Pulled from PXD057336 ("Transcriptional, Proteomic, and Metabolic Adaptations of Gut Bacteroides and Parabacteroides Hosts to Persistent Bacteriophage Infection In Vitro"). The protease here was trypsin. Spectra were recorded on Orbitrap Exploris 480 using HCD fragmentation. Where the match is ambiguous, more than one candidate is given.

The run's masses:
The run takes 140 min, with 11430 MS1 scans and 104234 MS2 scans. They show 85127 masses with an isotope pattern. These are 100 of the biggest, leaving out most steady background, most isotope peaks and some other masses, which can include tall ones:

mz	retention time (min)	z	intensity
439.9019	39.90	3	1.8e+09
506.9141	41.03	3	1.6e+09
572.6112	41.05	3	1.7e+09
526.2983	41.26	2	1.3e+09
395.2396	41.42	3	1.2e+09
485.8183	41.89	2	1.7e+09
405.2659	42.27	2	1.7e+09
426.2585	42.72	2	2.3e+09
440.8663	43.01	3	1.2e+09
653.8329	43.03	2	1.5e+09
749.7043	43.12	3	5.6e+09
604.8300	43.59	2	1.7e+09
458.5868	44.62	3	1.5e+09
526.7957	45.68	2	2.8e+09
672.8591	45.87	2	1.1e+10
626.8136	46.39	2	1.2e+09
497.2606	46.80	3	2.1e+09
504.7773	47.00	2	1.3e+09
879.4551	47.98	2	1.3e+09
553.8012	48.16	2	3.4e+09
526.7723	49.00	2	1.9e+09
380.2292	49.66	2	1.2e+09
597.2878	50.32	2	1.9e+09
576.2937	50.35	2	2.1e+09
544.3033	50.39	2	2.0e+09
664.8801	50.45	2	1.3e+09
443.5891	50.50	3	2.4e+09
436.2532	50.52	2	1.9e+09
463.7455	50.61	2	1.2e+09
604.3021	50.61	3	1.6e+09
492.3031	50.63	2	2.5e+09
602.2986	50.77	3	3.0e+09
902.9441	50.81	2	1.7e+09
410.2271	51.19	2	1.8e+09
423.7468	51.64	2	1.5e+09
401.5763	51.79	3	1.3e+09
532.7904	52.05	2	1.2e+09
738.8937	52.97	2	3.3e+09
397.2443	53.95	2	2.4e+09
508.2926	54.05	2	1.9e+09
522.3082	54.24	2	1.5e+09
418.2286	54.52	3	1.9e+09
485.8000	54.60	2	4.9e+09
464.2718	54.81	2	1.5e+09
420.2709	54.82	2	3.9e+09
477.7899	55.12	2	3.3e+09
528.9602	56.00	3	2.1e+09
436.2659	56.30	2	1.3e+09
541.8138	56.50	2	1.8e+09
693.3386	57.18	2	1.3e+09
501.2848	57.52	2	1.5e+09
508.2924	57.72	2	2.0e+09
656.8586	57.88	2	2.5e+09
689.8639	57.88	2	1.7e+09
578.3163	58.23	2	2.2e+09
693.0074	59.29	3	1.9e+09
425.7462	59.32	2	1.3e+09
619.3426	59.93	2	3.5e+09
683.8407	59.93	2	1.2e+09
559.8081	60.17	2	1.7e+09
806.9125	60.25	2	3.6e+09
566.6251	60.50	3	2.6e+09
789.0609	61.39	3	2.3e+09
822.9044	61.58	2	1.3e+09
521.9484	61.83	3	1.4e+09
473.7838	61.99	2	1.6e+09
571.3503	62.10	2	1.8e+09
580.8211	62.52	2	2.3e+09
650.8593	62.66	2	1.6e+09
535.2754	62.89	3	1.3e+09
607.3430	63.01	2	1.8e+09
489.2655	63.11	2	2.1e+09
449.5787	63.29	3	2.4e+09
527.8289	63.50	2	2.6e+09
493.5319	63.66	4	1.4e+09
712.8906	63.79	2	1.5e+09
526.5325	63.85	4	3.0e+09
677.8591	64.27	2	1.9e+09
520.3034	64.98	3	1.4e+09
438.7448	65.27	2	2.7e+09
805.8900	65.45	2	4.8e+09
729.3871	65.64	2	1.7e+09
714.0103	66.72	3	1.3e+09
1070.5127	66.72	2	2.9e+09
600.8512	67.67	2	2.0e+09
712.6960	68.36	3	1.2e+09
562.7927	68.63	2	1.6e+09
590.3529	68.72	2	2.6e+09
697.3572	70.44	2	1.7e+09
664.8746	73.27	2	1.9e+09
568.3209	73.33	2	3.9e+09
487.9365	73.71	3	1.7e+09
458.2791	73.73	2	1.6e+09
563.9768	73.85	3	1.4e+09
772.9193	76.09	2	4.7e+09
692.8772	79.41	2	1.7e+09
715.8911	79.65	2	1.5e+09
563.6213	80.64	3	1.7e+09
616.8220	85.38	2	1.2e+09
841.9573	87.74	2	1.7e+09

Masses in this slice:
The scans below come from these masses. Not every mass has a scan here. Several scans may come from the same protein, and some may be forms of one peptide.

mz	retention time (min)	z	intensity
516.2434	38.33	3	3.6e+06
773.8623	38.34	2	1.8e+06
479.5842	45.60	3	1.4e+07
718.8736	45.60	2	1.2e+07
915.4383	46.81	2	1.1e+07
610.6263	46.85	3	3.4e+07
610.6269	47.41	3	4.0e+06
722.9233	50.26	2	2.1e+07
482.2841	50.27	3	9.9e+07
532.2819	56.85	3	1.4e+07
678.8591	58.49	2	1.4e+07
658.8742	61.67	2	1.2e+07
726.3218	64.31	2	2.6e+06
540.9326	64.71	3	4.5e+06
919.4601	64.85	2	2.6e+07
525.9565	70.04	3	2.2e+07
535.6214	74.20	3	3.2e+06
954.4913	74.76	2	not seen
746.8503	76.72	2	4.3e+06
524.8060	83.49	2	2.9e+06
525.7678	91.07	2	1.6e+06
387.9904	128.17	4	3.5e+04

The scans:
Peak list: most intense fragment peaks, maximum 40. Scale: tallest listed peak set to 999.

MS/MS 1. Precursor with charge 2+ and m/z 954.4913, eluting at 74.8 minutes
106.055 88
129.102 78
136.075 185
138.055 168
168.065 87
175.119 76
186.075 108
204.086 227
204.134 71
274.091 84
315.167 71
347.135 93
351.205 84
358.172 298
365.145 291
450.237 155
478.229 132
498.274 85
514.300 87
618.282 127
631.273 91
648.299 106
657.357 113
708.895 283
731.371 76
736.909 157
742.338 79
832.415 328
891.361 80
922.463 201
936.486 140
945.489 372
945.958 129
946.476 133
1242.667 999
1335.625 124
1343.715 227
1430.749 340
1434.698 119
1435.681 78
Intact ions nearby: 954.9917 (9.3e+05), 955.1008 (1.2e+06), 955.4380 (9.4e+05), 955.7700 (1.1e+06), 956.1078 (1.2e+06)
Interpreted peaks:
| m/z | ion |
|---|---|
| 204.134 | y2 |
| 618.282 | y6 |
| 731.371 | y7 |
| 832.415 | y8 |
| 1242.667 | y12 |
| 1343.715 | y13 |
| 1430.749 | y14 |
| 365.145 | b3 |
| 478.229 | b4 |
| 129.102 | y1-18 |
| 347.135 | b3-18 |
| 648.299 | b6-18 |
| 450.237 | a4 |
| 315.167 | SNL internal |
| 136.075 | Y immonium |
Likeliest peptide: YSNLSTPTVITLNDNAGK
Certainty: firm
Also possible: none in contention
From: S9 family peptidase (DWZ95_11420, A0A415N8J2, Bacteroides intestinalis)

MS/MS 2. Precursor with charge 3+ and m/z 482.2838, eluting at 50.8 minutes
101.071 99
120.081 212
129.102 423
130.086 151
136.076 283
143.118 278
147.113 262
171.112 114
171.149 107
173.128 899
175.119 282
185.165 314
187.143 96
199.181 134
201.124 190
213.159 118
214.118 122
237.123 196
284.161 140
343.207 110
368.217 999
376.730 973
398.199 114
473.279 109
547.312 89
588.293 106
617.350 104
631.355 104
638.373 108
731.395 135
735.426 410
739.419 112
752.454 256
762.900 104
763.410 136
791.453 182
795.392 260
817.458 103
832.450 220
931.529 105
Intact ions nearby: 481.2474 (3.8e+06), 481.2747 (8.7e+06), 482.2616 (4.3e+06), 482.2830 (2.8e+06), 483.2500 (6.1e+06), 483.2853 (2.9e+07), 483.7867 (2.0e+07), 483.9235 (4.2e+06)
Interpreted peaks:
| m/z | ion |
|---|---|
| 147.113 | y1 |
| 617.350 | y5 |
| 731.395 | y6 |
| 832.450 | y7 |
| 931.529 | y8 |
| 213.159 | b2 |
| 129.102 | y1-18 |
| 130.086 | y1-17 |
| 185.165 | a2 |
Likeliest peptide: VLSTLVTNDNLKK
Certainty: firm
Also possible: none in contention
From: S9 family peptidase (DWZ95_11420, A0A415N8J2, Bacteroides intestinalis)

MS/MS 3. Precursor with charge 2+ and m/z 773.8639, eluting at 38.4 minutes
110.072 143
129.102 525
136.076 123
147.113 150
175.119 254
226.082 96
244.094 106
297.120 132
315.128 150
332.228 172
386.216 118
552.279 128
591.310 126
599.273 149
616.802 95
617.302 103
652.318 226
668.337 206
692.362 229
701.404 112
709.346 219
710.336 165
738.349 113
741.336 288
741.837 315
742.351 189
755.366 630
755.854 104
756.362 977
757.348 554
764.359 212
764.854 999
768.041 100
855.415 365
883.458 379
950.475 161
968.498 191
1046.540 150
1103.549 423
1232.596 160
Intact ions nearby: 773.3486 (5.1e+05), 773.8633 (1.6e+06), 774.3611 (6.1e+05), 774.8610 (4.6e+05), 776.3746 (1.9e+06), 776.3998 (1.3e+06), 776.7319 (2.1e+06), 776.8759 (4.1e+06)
Interpreted peaks:
| m/z | ion |
|---|---|
| 175.119 | y1 |
| 668.337 | y6 |
| 755.366 | y7 |
| 883.458 | y8 |
| 1046.540 | y9 |
| 1103.549 | y10 |
| 552.279 | y10^2 |
| 1232.596 | y11 |
| 616.802 | y11^2 |
| 652.318 | y12^2 |
| 709.346 | y13^2 |
| 244.094 | b2 |
| 315.128 | b3 |
| 738.349 | y7-17 |
| 226.082 | b2-18 |
| 297.120 | b3-18 |
| 764.854 | parent-18^2 |
| 136.076 | Y immonium |
| 617.302 | y11^2 iso1 |
Likeliest peptide: ENAEGYKSSSAFTR
Certainty: firm
Also possible: none in contention
From: S9 family peptidase (DWZ95_11420, A0A415N8J2, Bacteroides intestinalis)

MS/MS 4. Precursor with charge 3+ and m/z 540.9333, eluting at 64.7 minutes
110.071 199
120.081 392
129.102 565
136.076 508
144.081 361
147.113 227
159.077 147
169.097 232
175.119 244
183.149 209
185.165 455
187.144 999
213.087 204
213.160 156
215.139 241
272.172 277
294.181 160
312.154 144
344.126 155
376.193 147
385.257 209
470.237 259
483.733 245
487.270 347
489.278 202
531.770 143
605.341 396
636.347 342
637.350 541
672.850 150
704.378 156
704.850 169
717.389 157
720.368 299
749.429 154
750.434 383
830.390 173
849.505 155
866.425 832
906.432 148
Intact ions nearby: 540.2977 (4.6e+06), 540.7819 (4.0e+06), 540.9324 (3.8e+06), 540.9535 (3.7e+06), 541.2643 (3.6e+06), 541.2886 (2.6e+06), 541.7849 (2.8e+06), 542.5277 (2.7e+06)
Interpreted peaks:
| m/z | ion |
|---|---|
| 175.119 | y1 |
| 272.172 | y2 |
| 385.257 | y3 |
| 605.341 | y5 |
| 720.368 | y6 |
| 906.432 | y8 |
| 487.270 | b4 |
| 830.390 | b7 |
| 344.126 | PMD internal |
| 136.076 | Y immonium |
Likeliest peptide: KMQVPMDADGYIPR
Certainty: firm
Also possible: none in contention
From: S9 family peptidase (DWZ95_11420, A0A415N8J2, Bacteroides intestinalis)

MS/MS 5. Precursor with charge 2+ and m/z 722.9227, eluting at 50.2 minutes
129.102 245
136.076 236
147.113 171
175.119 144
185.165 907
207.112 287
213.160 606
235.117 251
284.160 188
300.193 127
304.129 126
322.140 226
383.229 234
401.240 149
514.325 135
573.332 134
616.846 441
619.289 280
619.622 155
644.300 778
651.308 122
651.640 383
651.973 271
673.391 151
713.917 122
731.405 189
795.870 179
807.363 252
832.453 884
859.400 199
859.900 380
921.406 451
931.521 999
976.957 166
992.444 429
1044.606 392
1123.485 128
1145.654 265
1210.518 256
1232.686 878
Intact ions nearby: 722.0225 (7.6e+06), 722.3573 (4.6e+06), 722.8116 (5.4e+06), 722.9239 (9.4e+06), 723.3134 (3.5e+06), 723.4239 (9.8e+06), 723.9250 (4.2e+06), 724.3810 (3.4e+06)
The same neutral mass as scan 2, at another charge. The peaks in common include that scan's b2, y1, y6, y7 and y8.
Interpreted peaks:
| m/z | ion |
|---|---|
| 147.113 | y1 |
| 731.405 | y6 |
| 832.453 | y7 |
| 931.521 | y8 |
| 1044.606 | y9 |
| 1145.654 | y10 |
| 573.332 | y10^2 |
| 1232.686 | y11 |
| 616.846 | y11^2 |
| 673.391 | y12^2 |
| 213.160 | b2 |
| 300.193 | b3 |
| 401.240 | b4 |
| 514.325 | b5 |
| 129.102 | y1-18 |
| 383.229 | b4-18 |
| 185.165 | a2 |
| 713.917 | parent-18^2 |
Likeliest peptide: VLSTLVTNDNLKK
Certainty: firm
Also possible: none in contention
From: S9 family peptidase (DWZ95_11420, A0A415N8J2, Bacteroides intestinalis)
Apparently also in the isolation window: AYSMANYPAEGDR (2+), giving y1 175.119, b3 322.140, y6 644.300, y7 807.363, y8 921.406, y9 992.444, y10 1123.485, y11 1210.518

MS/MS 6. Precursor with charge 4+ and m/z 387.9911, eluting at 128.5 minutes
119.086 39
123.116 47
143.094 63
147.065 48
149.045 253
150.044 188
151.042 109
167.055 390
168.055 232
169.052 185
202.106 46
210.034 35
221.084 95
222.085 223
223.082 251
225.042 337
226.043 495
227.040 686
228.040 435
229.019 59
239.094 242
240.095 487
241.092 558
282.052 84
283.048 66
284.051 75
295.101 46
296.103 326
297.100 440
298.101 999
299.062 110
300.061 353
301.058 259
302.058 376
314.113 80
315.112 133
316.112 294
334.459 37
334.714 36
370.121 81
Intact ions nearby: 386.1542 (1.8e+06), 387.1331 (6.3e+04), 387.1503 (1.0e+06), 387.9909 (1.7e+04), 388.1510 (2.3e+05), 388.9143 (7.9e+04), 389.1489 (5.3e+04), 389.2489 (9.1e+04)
Interpreted peaks: no assignments
Likeliest peptide: unassigned

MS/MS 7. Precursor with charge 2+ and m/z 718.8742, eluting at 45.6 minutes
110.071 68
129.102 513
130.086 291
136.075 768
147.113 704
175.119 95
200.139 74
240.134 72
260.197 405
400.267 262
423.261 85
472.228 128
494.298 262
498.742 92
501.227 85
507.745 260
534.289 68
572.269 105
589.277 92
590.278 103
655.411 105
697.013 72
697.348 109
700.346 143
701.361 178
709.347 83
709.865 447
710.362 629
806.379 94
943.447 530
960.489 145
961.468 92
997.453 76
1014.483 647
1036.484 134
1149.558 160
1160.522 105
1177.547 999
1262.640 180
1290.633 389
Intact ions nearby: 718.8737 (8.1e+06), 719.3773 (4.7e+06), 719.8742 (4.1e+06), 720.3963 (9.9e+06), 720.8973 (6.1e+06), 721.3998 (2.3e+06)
Interpreted peaks:
| m/z | ion |
|---|---|
| 147.113 | y1 |
| 260.197 | y2 |
| 423.261 | y3 |
| 494.298 | y4 |
| 943.447 | b8 |
| 472.228 | b8^2 |
| 1014.483 | b9 |
| 507.745 | b9^2 |
| 1177.547 | b10 |
| 589.277 | b10^2 |
| 1290.633 | b11 |
| 129.102 | y1-18 |
| 130.086 | y1-17 |
| 997.453 | b9-17 |
| 498.742 | b9-18^2 |
| 1160.522 | b10-17 |
| 200.139 | a2 |
| 1149.558 | a10 |
| 1262.640 | a11 |
| 709.865 | parent-18^2 |
| 710.362 | parent-17^2 |
| 136.075 | Y immonium |
Likeliest peptide: QVLRDESDAYIK
Certainty: good
Also possible: none in contention
From: S9 family peptidase (DWZ95_11420, A0A415N8J2, Bacteroides intestinalis)

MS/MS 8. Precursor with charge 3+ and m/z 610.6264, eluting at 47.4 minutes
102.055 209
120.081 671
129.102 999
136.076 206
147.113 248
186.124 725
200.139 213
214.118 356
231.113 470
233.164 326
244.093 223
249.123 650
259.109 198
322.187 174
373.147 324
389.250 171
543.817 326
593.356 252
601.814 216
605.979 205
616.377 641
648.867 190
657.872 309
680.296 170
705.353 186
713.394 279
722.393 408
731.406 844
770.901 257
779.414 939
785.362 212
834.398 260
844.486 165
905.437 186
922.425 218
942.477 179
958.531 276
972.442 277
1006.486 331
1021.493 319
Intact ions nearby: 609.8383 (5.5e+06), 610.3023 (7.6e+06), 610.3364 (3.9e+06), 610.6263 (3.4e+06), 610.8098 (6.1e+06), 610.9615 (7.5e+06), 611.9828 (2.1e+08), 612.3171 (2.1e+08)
Interpreted peaks:
| m/z | ion |
|---|---|
| 705.353 | y6 |
| 785.362 | y14^2 |
| 233.164 | a2 |
| 102.055 | E immonium |
| 120.081 | F immonium |
| 136.076 | Y immonium |
Likeliest peptide: FLYGNSESQVTEDGKR
Certainty: tentative
Also possible: none in contention
From: S9 family peptidase (DWZ95_11420, A0A415N8J2, Bacteroides intestinalis), if the peptide is right

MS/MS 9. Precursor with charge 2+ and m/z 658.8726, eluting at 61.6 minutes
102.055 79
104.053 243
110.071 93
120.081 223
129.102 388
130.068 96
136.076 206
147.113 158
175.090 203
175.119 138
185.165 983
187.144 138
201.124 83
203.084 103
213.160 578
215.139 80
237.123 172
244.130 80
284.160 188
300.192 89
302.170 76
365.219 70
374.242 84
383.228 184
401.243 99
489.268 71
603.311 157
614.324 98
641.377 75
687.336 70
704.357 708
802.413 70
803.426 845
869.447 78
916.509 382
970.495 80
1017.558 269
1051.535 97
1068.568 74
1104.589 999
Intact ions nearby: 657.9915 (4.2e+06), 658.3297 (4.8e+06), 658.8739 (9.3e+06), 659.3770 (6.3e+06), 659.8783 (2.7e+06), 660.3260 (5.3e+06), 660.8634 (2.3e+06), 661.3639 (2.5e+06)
Compared with scan 2, this peptide measures about 128.10 Da lighter. The peaks in common include that scan's b2 and y1. Shifted by that mass: that scan's y6 to 603.311 (y5 here), y7 to 704.357 (y6 here), y8 to 803.426 (y7 here).
Interpreted peaks:
| m/z | ion |
|---|---|
| 147.113 | y1 |
| 374.242 | y3 |
| 489.268 | y4 |
| 603.311 | y5 |
| 704.357 | y6 |
| 803.426 | y7 |
| 916.509 | y8 |
| 1017.558 | y9 |
| 1104.589 | y10 |
| 213.160 | b2 |
| 300.192 | b3 |
| 401.243 | b4 |
| 129.102 | y1-18 |
| 687.336 | y6-17 |
| 383.228 | b4-18 |
| 185.165 | a2 |
| 187.144 | TL-28 internal |
| 201.124 | LS internal |
| 215.139 | TL internal |
| 284.160 | LST-18 internal |
| 302.170 | LST internal |
Likeliest peptide: VLSTLVTNDNLK
Certainty: firm
Also possible: none in contention
From: S9 family peptidase (DWZ95_11420, A0A415N8J2, Bacteroides intestinalis)

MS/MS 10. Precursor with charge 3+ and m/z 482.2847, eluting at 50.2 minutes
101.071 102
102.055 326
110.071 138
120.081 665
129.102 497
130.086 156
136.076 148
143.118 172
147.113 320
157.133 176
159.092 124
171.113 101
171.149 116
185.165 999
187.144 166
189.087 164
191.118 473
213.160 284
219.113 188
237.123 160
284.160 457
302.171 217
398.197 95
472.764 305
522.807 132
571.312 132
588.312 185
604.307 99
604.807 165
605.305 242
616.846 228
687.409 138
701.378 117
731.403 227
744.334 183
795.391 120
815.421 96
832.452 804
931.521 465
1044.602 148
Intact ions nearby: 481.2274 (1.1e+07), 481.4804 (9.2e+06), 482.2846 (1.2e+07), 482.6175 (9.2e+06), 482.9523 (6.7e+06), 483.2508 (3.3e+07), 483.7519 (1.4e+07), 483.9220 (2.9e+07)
Same neutral mass as scan 5, at another charge and at about the same time. Shared peaks include that scan's b2, y1, y6, y7, y8, y9 and y11^2.
Interpreted peaks:
| m/z | ion |
|---|---|
| 147.113 | y1 |
| 731.403 | y6 |
| 832.452 | y7 |
| 931.521 | y8 |
| 1044.602 | y9 |
| 522.807 | y9^2 |
| 616.846 | y11^2 |
| 213.160 | b2 |
| 129.102 | y1-18 |
| 130.086 | y1-17 |
| 815.421 | y7-17 |
| 185.165 | a2 |
| 284.160 | LST-18 internal |
| 302.171 | LST internal |
Likeliest peptide: VLSTLVTNDNLKK
Certainty: firm
Also possible: none in contention
From: S9 family peptidase (DWZ95_11420, A0A415N8J2, Bacteroides intestinalis)

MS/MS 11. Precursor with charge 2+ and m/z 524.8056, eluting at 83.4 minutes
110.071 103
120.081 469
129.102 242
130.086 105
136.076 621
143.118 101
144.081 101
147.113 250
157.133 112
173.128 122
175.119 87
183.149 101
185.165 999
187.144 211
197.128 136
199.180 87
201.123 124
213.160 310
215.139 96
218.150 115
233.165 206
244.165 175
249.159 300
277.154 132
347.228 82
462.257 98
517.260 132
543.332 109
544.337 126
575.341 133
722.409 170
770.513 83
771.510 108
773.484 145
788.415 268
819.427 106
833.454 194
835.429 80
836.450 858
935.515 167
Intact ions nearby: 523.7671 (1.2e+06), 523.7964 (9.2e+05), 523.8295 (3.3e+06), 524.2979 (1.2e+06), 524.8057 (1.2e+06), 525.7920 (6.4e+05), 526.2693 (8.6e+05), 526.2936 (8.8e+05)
Interpreted peaks:
| m/z | ion |
|---|---|
| 147.113 | y1 |
| 347.228 | y3 |
| 462.257 | y4 |
| 575.341 | y5 |
| 722.409 | y6 |
| 836.450 | y7 |
| 935.515 | y8 |
| 213.160 | b2 |
| 129.102 | y1-18 |
| 130.086 | y1-17 |
| 819.427 | y7-17 |
| 185.165 | a2 |
| 173.128 | SI-28 internal |
| 201.123 | SI internal |
| 120.081 | F immonium |
Likeliest peptide: LVNFLDSIK
Certainty: firm
Also possible: none in contention
From: UDP-2,3-diacylglucosamine diphosphatase (DWW10_01155, A0A412YLJ0, Bacteroides intestinalis)

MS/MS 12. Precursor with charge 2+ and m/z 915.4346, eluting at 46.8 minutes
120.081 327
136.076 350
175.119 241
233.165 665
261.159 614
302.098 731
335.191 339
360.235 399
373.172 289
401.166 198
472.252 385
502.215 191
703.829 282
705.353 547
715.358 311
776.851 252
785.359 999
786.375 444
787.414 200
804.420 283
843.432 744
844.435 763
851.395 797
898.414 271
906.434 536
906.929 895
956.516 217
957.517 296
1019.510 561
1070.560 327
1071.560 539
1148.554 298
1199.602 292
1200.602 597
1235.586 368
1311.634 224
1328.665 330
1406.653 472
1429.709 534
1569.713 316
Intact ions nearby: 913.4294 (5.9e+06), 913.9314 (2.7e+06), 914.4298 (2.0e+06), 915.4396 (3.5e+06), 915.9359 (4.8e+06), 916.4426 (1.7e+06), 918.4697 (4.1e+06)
Interpreted peaks:
| m/z | ion |
|---|---|
| 175.119 | y1 |
| 360.235 | y3 |
| 705.353 | y6 |
| 804.420 | y7 |
| 1019.510 | y9 |
| 1148.554 | y10 |
| 1235.586 | y11 |
| 1406.653 | y13 |
| 703.829 | y13^2 |
| 1569.713 | y14 |
| 785.359 | y14^2 |
| 261.159 | b2 |
| 776.851 | y14-17^2 |
| 233.165 | a2 |
| 906.434 | parent-18^2 |
| 906.929 | parent-17^2 |
| 302.098 | EDG internal |
| 120.081 | F immonium |
| 136.076 | Y immonium |
Likeliest peptide: FLYGNSESQVTEDGKR
Certainty: firm
Also possible: none in contention
From: S9 family peptidase (DWZ95_11420, A0A415N8J2, Bacteroides intestinalis)

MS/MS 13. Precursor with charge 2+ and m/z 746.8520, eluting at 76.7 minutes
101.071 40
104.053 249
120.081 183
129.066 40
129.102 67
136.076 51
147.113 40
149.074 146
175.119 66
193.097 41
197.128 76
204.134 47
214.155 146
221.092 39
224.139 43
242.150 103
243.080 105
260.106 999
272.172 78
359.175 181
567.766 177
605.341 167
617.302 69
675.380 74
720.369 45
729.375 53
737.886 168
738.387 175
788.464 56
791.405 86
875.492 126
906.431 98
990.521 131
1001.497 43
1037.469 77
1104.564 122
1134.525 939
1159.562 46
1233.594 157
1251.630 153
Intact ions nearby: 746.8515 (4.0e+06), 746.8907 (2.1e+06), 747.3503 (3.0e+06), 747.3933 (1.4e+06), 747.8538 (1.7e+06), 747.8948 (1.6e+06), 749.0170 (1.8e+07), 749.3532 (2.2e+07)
Against scan 4, this peptide measures about 128.09 Da lighter. The peaks in common include scan 4's y1, y2, y5, y6 and y8. Moved by the same mass: that scan's b4 to 359.175 (b3 here).
Interpreted peaks:
| m/z | ion |
|---|---|
| 175.119 | y1 |
| 272.172 | y2 |
| 605.341 | y5 |
| 720.369 | y6 |
| 791.405 | y7 |
| 906.431 | y8 |
| 1037.469 | y9 |
| 1134.525 | y10 |
| 567.766 | y10^2 |
| 1233.594 | y11 |
| 617.302 | y11^2 |
| 260.106 | b2 |
| 359.175 | b3 |
| 243.080 | b2-17 |
| 193.097 | GY-28 internal |
| 197.128 | VP internal |
| 221.092 | GY internal |
| 101.071 | Q immonium |
| 104.053 | M immonium |
| 136.076 | Y immonium |
Likeliest peptide: MQVPMDADGYIPR
Certainty: firm
Also possible: none in contention
From: S9 family peptidase (DWZ95_11420, A0A415N8J2, Bacteroides intestinalis)
Apparently also in the isolation window: QLFNDSLNTTLAR (2+), giving b2 242.150, y6 675.380, y7 788.464, y8 875.492, y9 990.521, y10 1104.564, y11 1251.630

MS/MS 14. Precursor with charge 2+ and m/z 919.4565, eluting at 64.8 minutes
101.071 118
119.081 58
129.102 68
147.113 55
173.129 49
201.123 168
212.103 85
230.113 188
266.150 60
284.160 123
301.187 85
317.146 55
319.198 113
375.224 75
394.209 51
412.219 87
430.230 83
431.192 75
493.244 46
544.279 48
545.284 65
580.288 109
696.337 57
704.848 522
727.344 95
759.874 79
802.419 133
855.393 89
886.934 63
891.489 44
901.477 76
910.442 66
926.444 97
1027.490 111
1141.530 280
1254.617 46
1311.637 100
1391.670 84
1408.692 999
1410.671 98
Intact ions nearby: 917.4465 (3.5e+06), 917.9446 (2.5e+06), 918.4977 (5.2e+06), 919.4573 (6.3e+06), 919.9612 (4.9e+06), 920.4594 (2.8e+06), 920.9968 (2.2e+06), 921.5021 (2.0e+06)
Interpreted peaks:
| m/z | ion |
|---|---|
| 147.113 | y1 |
| 493.244 | y4 |
| 727.344 | y6 |
| 926.444 | y8 |
| 1027.490 | y9 |
| 1141.530 | y10 |
| 1254.617 | y11 |
| 1311.637 | y12 |
| 1408.692 | y13 |
| 704.848 | y13^2 |
| 201.123 | b2 |
| 430.230 | b4 |
| 129.102 | y1-18 |
| 1391.670 | y13-17 |
| 696.337 | y13-17^2 |
| 759.874 | y14-18^2 |
| 284.160 | b3-18 |
| 412.219 | b4-18 |
| 173.129 | a2 |
| 212.103 | TQ-18 internal |
| 230.113 | TQ internal |
| 317.146 | STQ internal |
| 101.071 | Q immonium |
Likeliest peptide: LSTQPGINTAQFSTNMK
Certainty: firm
Also possible: none in contention
From: S9 family peptidase (DWZ95_11420, A0A415N8J2, Bacteroides intestinalis)

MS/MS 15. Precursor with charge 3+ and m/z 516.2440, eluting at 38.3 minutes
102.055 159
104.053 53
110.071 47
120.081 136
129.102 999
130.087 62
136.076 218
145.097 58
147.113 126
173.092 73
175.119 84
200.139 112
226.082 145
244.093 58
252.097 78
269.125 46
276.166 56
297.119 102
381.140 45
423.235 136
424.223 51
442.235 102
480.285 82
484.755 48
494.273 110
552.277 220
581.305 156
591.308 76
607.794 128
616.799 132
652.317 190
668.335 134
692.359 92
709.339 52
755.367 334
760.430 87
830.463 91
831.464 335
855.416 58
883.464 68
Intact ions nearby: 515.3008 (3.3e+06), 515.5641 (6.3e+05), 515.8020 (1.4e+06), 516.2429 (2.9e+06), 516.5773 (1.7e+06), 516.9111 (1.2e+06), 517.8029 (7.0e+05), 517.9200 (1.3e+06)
Same neutral mass as scan 3, in a different charge state and at about the same time. Shared peaks include scan 3's y1, y6, y7, y8, y10^2, y11^2, y12^2 and y13^2.
Interpreted peaks:
| m/z | ion |
|---|---|
| 175.119 | y1 |
| 276.166 | y2 |
| 423.235 | y3 |
| 494.273 | y4 |
| 581.305 | y5 |
| 668.335 | y6 |
| 755.367 | y7 |
| 883.464 | y8 |
| 442.235 | y8^2 |
| 552.277 | y10^2 |
| 616.799 | y11^2 |
| 652.317 | y12^2 |
| 709.339 | y13^2 |
| 244.093 | b2 |
| 607.794 | y11-18^2 |
| 226.082 | b2-18 |
| 297.119 | b3-18 |
| 102.055 | a1 |
| 120.081 | F immonium |
| 136.076 | Y immonium |
Likeliest peptide: ENAEGYKSSSAFTR
Certainty: firm
Also possible: none in contention
From: S9 family peptidase (DWZ95_11420, A0A415N8J2, Bacteroides intestinalis)

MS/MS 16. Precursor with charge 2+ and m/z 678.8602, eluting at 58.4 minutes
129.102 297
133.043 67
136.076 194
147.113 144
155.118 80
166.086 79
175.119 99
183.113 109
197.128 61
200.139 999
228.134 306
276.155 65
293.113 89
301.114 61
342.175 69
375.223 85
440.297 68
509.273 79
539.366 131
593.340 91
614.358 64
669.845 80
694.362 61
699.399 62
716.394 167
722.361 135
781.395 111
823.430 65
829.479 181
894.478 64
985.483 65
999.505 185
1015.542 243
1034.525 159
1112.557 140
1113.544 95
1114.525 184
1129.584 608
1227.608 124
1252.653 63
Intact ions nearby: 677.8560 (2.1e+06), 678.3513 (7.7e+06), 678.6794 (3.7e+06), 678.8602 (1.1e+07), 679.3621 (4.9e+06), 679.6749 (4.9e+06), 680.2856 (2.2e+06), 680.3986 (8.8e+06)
Interpreted peaks:
| m/z | ion |
|---|---|
| 147.113 | y1 |
| 276.155 | y2 |
| 375.223 | y3 |
| 716.394 | y6 |
| 829.479 | y7 |
| 1015.542 | y9 |
| 1129.584 | y10 |
| 228.134 | b2 |
| 342.175 | b3 |
| 129.102 | y1-18 |
| 1112.557 | y10-17 |
| 200.139 | a2 |
| 301.114 | NGE internal |
Likeliest peptide: NINGEINNIVEK
Certainty: firm
Also possible: none in contention
From: S9 family peptidase (DWZ95_11420, A0A415N8J2, Bacteroides intestinalis)

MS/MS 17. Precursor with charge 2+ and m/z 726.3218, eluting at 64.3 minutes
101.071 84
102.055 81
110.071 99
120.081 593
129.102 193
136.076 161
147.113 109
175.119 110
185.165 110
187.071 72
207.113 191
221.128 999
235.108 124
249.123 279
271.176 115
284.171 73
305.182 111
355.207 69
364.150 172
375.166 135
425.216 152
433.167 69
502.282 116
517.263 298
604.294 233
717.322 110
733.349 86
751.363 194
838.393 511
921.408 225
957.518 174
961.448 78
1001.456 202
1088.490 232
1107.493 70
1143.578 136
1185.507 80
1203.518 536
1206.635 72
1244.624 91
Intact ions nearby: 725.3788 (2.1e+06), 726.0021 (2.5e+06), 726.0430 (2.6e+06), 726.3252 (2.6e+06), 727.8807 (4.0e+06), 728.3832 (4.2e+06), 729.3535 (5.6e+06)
Interpreted peaks:
| m/z | ion |
|---|---|
| 147.113 | y1 |
| 305.182 | y3 |
| 517.263 | y5 |
| 604.294 | y6 |
| 751.363 | y7 |
| 838.393 | y8 |
| 1001.456 | y9 |
| 1088.490 | y10 |
| 1203.518 | y11 |
| 249.123 | b2 |
| 364.150 | b3 |
| 129.102 | y1-18 |
| 733.349 | y7-18 |
| 1185.507 | y11-18 |
| 433.167 | b4-18 |
| 221.128 | a2 |
| 207.113 | SF-28 internal |
| 235.108 | SF internal |
| 120.081 | F immonium |
| 136.076 | Y immonium |
Likeliest peptide: TFDSYSFSPDGTK
Certainty: firm
Also possible: none in contention
From: S9 family peptidase (DWZ95_11420, A0A415N8J2, Bacteroides intestinalis)

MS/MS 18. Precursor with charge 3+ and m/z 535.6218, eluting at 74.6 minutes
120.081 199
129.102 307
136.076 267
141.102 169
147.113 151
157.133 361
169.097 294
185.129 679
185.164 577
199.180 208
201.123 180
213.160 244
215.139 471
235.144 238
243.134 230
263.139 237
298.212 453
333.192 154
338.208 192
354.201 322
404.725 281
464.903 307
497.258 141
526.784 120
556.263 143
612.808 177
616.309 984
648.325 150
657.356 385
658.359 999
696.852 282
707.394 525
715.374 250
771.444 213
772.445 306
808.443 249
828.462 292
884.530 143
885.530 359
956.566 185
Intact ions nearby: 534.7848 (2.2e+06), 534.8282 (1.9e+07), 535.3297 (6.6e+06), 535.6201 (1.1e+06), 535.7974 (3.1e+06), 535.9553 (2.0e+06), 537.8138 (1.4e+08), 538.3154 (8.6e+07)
Interpreted peaks: no assignments
Likeliest peptide: unassigned

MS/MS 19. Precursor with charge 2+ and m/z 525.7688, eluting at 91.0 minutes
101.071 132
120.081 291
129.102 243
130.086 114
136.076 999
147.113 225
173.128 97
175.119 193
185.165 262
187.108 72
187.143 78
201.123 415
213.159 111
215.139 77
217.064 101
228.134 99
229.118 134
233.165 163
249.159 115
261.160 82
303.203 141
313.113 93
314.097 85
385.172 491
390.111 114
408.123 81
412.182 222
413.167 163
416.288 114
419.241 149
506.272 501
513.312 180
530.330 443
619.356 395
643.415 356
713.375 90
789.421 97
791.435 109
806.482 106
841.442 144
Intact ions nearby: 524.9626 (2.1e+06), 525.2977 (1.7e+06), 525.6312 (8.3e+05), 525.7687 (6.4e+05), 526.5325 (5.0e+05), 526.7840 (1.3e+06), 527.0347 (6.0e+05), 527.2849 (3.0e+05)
Interpreted peaks:
| m/z | ion |
|---|---|
| 147.113 | y1 |
| 303.203 | y3 |
| 416.288 | y4 |
| 530.330 | y5 |
| 643.415 | y6 |
| 806.482 | y7 |
| 408.123 | b3 |
| 129.102 | y1-18 |
| 130.086 | y1-17 |
| 390.111 | b3-18 |
| 217.064 | a2 |
| 136.076 | Y immonium |
Likeliest peptide: C[Pyro-carbamidomethyl]TYLNLGVK
Certainty: fair
Also possible: none in contention
From: S9 family peptidase (DWZ95_11420, A0A415N8J2, Bacteroides intestinalis), if the peptide is right

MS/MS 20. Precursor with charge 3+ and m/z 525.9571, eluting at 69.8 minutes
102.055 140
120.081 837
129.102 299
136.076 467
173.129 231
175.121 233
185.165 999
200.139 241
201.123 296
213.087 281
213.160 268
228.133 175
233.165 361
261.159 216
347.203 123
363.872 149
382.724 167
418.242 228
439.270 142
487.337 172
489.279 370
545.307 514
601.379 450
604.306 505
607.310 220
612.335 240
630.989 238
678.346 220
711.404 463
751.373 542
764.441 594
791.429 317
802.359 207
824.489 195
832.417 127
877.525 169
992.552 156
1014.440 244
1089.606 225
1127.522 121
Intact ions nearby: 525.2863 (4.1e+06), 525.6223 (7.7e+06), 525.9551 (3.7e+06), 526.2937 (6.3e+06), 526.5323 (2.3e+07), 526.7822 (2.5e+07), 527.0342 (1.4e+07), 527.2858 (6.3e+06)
Interpreted peaks:
| m/z | ion |
|---|---|
| 175.121 | y1 |
| 347.203 | y3 |
| 418.242 | y4 |
| 489.279 | y5 |
| 604.306 | y6 |
| 751.373 | y7 |
| 612.335 | b6 |
| 711.404 | b7 |
| 824.489 | b8 |
| 102.055 | E immonium |
| 120.081 | F immonium |
Likeliest peptide: TGKPVEVLFDAATAR selected as M+1
Certainty: firm
Also possible: none in contention
From: S9 family peptidase (DWZ95_11420, A0A415N8J2, Bacteroides intestinalis)

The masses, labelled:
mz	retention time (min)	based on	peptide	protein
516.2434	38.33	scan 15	ENAEGYKSSSAFTR	S9 family peptidase (A0A415N8J2)
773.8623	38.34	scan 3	ENAEGYKSSSAFTR	S9 family peptidase (A0A415N8J2)
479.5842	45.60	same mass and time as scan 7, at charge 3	QVLRDESDAYIK	S9 family peptidase (A0A415N8J2)
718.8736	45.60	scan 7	QVLRDESDAYIK	S9 family peptidase (A0A415N8J2)
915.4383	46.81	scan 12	FLYGNSESQVTEDGKR	S9 family peptidase (A0A415N8J2)
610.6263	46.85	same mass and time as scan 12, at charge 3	FLYGNSESQVTEDGKR	S9 family peptidase (A0A415N8J2)
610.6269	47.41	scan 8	FLYGNSESQVTEDGKR (uncertain)	S9 family peptidase (A0A415N8J2), if the peptide is right
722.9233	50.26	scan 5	VLSTLVTNDNLKK	S9 family peptidase (A0A415N8J2)
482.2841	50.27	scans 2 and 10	VLSTLVTNDNLKK	S9 family peptidase (A0A415N8J2)
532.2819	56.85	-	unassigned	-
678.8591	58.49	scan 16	NINGEINNIVEK	S9 family peptidase (A0A415N8J2)
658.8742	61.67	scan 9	VLSTLVTNDNLK	S9 family peptidase (A0A415N8J2)
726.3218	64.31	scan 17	TFDSYSFSPDGTK	S9 family peptidase (A0A415N8J2)
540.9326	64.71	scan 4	KMQVPMDADGYIPR	S9 family peptidase (A0A415N8J2)
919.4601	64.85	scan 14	LSTQPGINTAQFSTNMK	S9 family peptidase (A0A415N8J2)
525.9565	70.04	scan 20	TGKPVEVLFDAATAR selected as M+1	S9 family peptidase (A0A415N8J2)
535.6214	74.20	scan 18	unassigned	-
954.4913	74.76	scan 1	YSNLSTPTVITLNDNAGK	S9 family peptidase (A0A415N8J2)
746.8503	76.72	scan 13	MQVPMDADGYIPR	S9 family peptidase (A0A415N8J2)
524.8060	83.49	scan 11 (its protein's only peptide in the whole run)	LVNFLDSIK	UDP-2,3-diacylglucosamine diphosphatase (A0A412YLJ0) (rests on one peptide)
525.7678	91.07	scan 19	C[Pyro-carbamidomethyl]TYLNLGVK (uncertain)	S9 family peptidase (A0A415N8J2), if the peptide is right
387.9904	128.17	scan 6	unassigned	-

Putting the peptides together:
- Scans 1, 2, 3, 4, 5, 7, 9, 10, 12, 13, 14, 15, 16, 17 and 20: 12 peptides of S9 family peptidase (DWZ95_11420, A0A415N8J2, Bacteroides intestinalis). These scans cover residues 70-84, 90-102, 129-140, 172-187, 281-294, 330-341, 426-442, 448-478 and 652-665 of its 737 residues. Scans 8 and 19 may belong here too.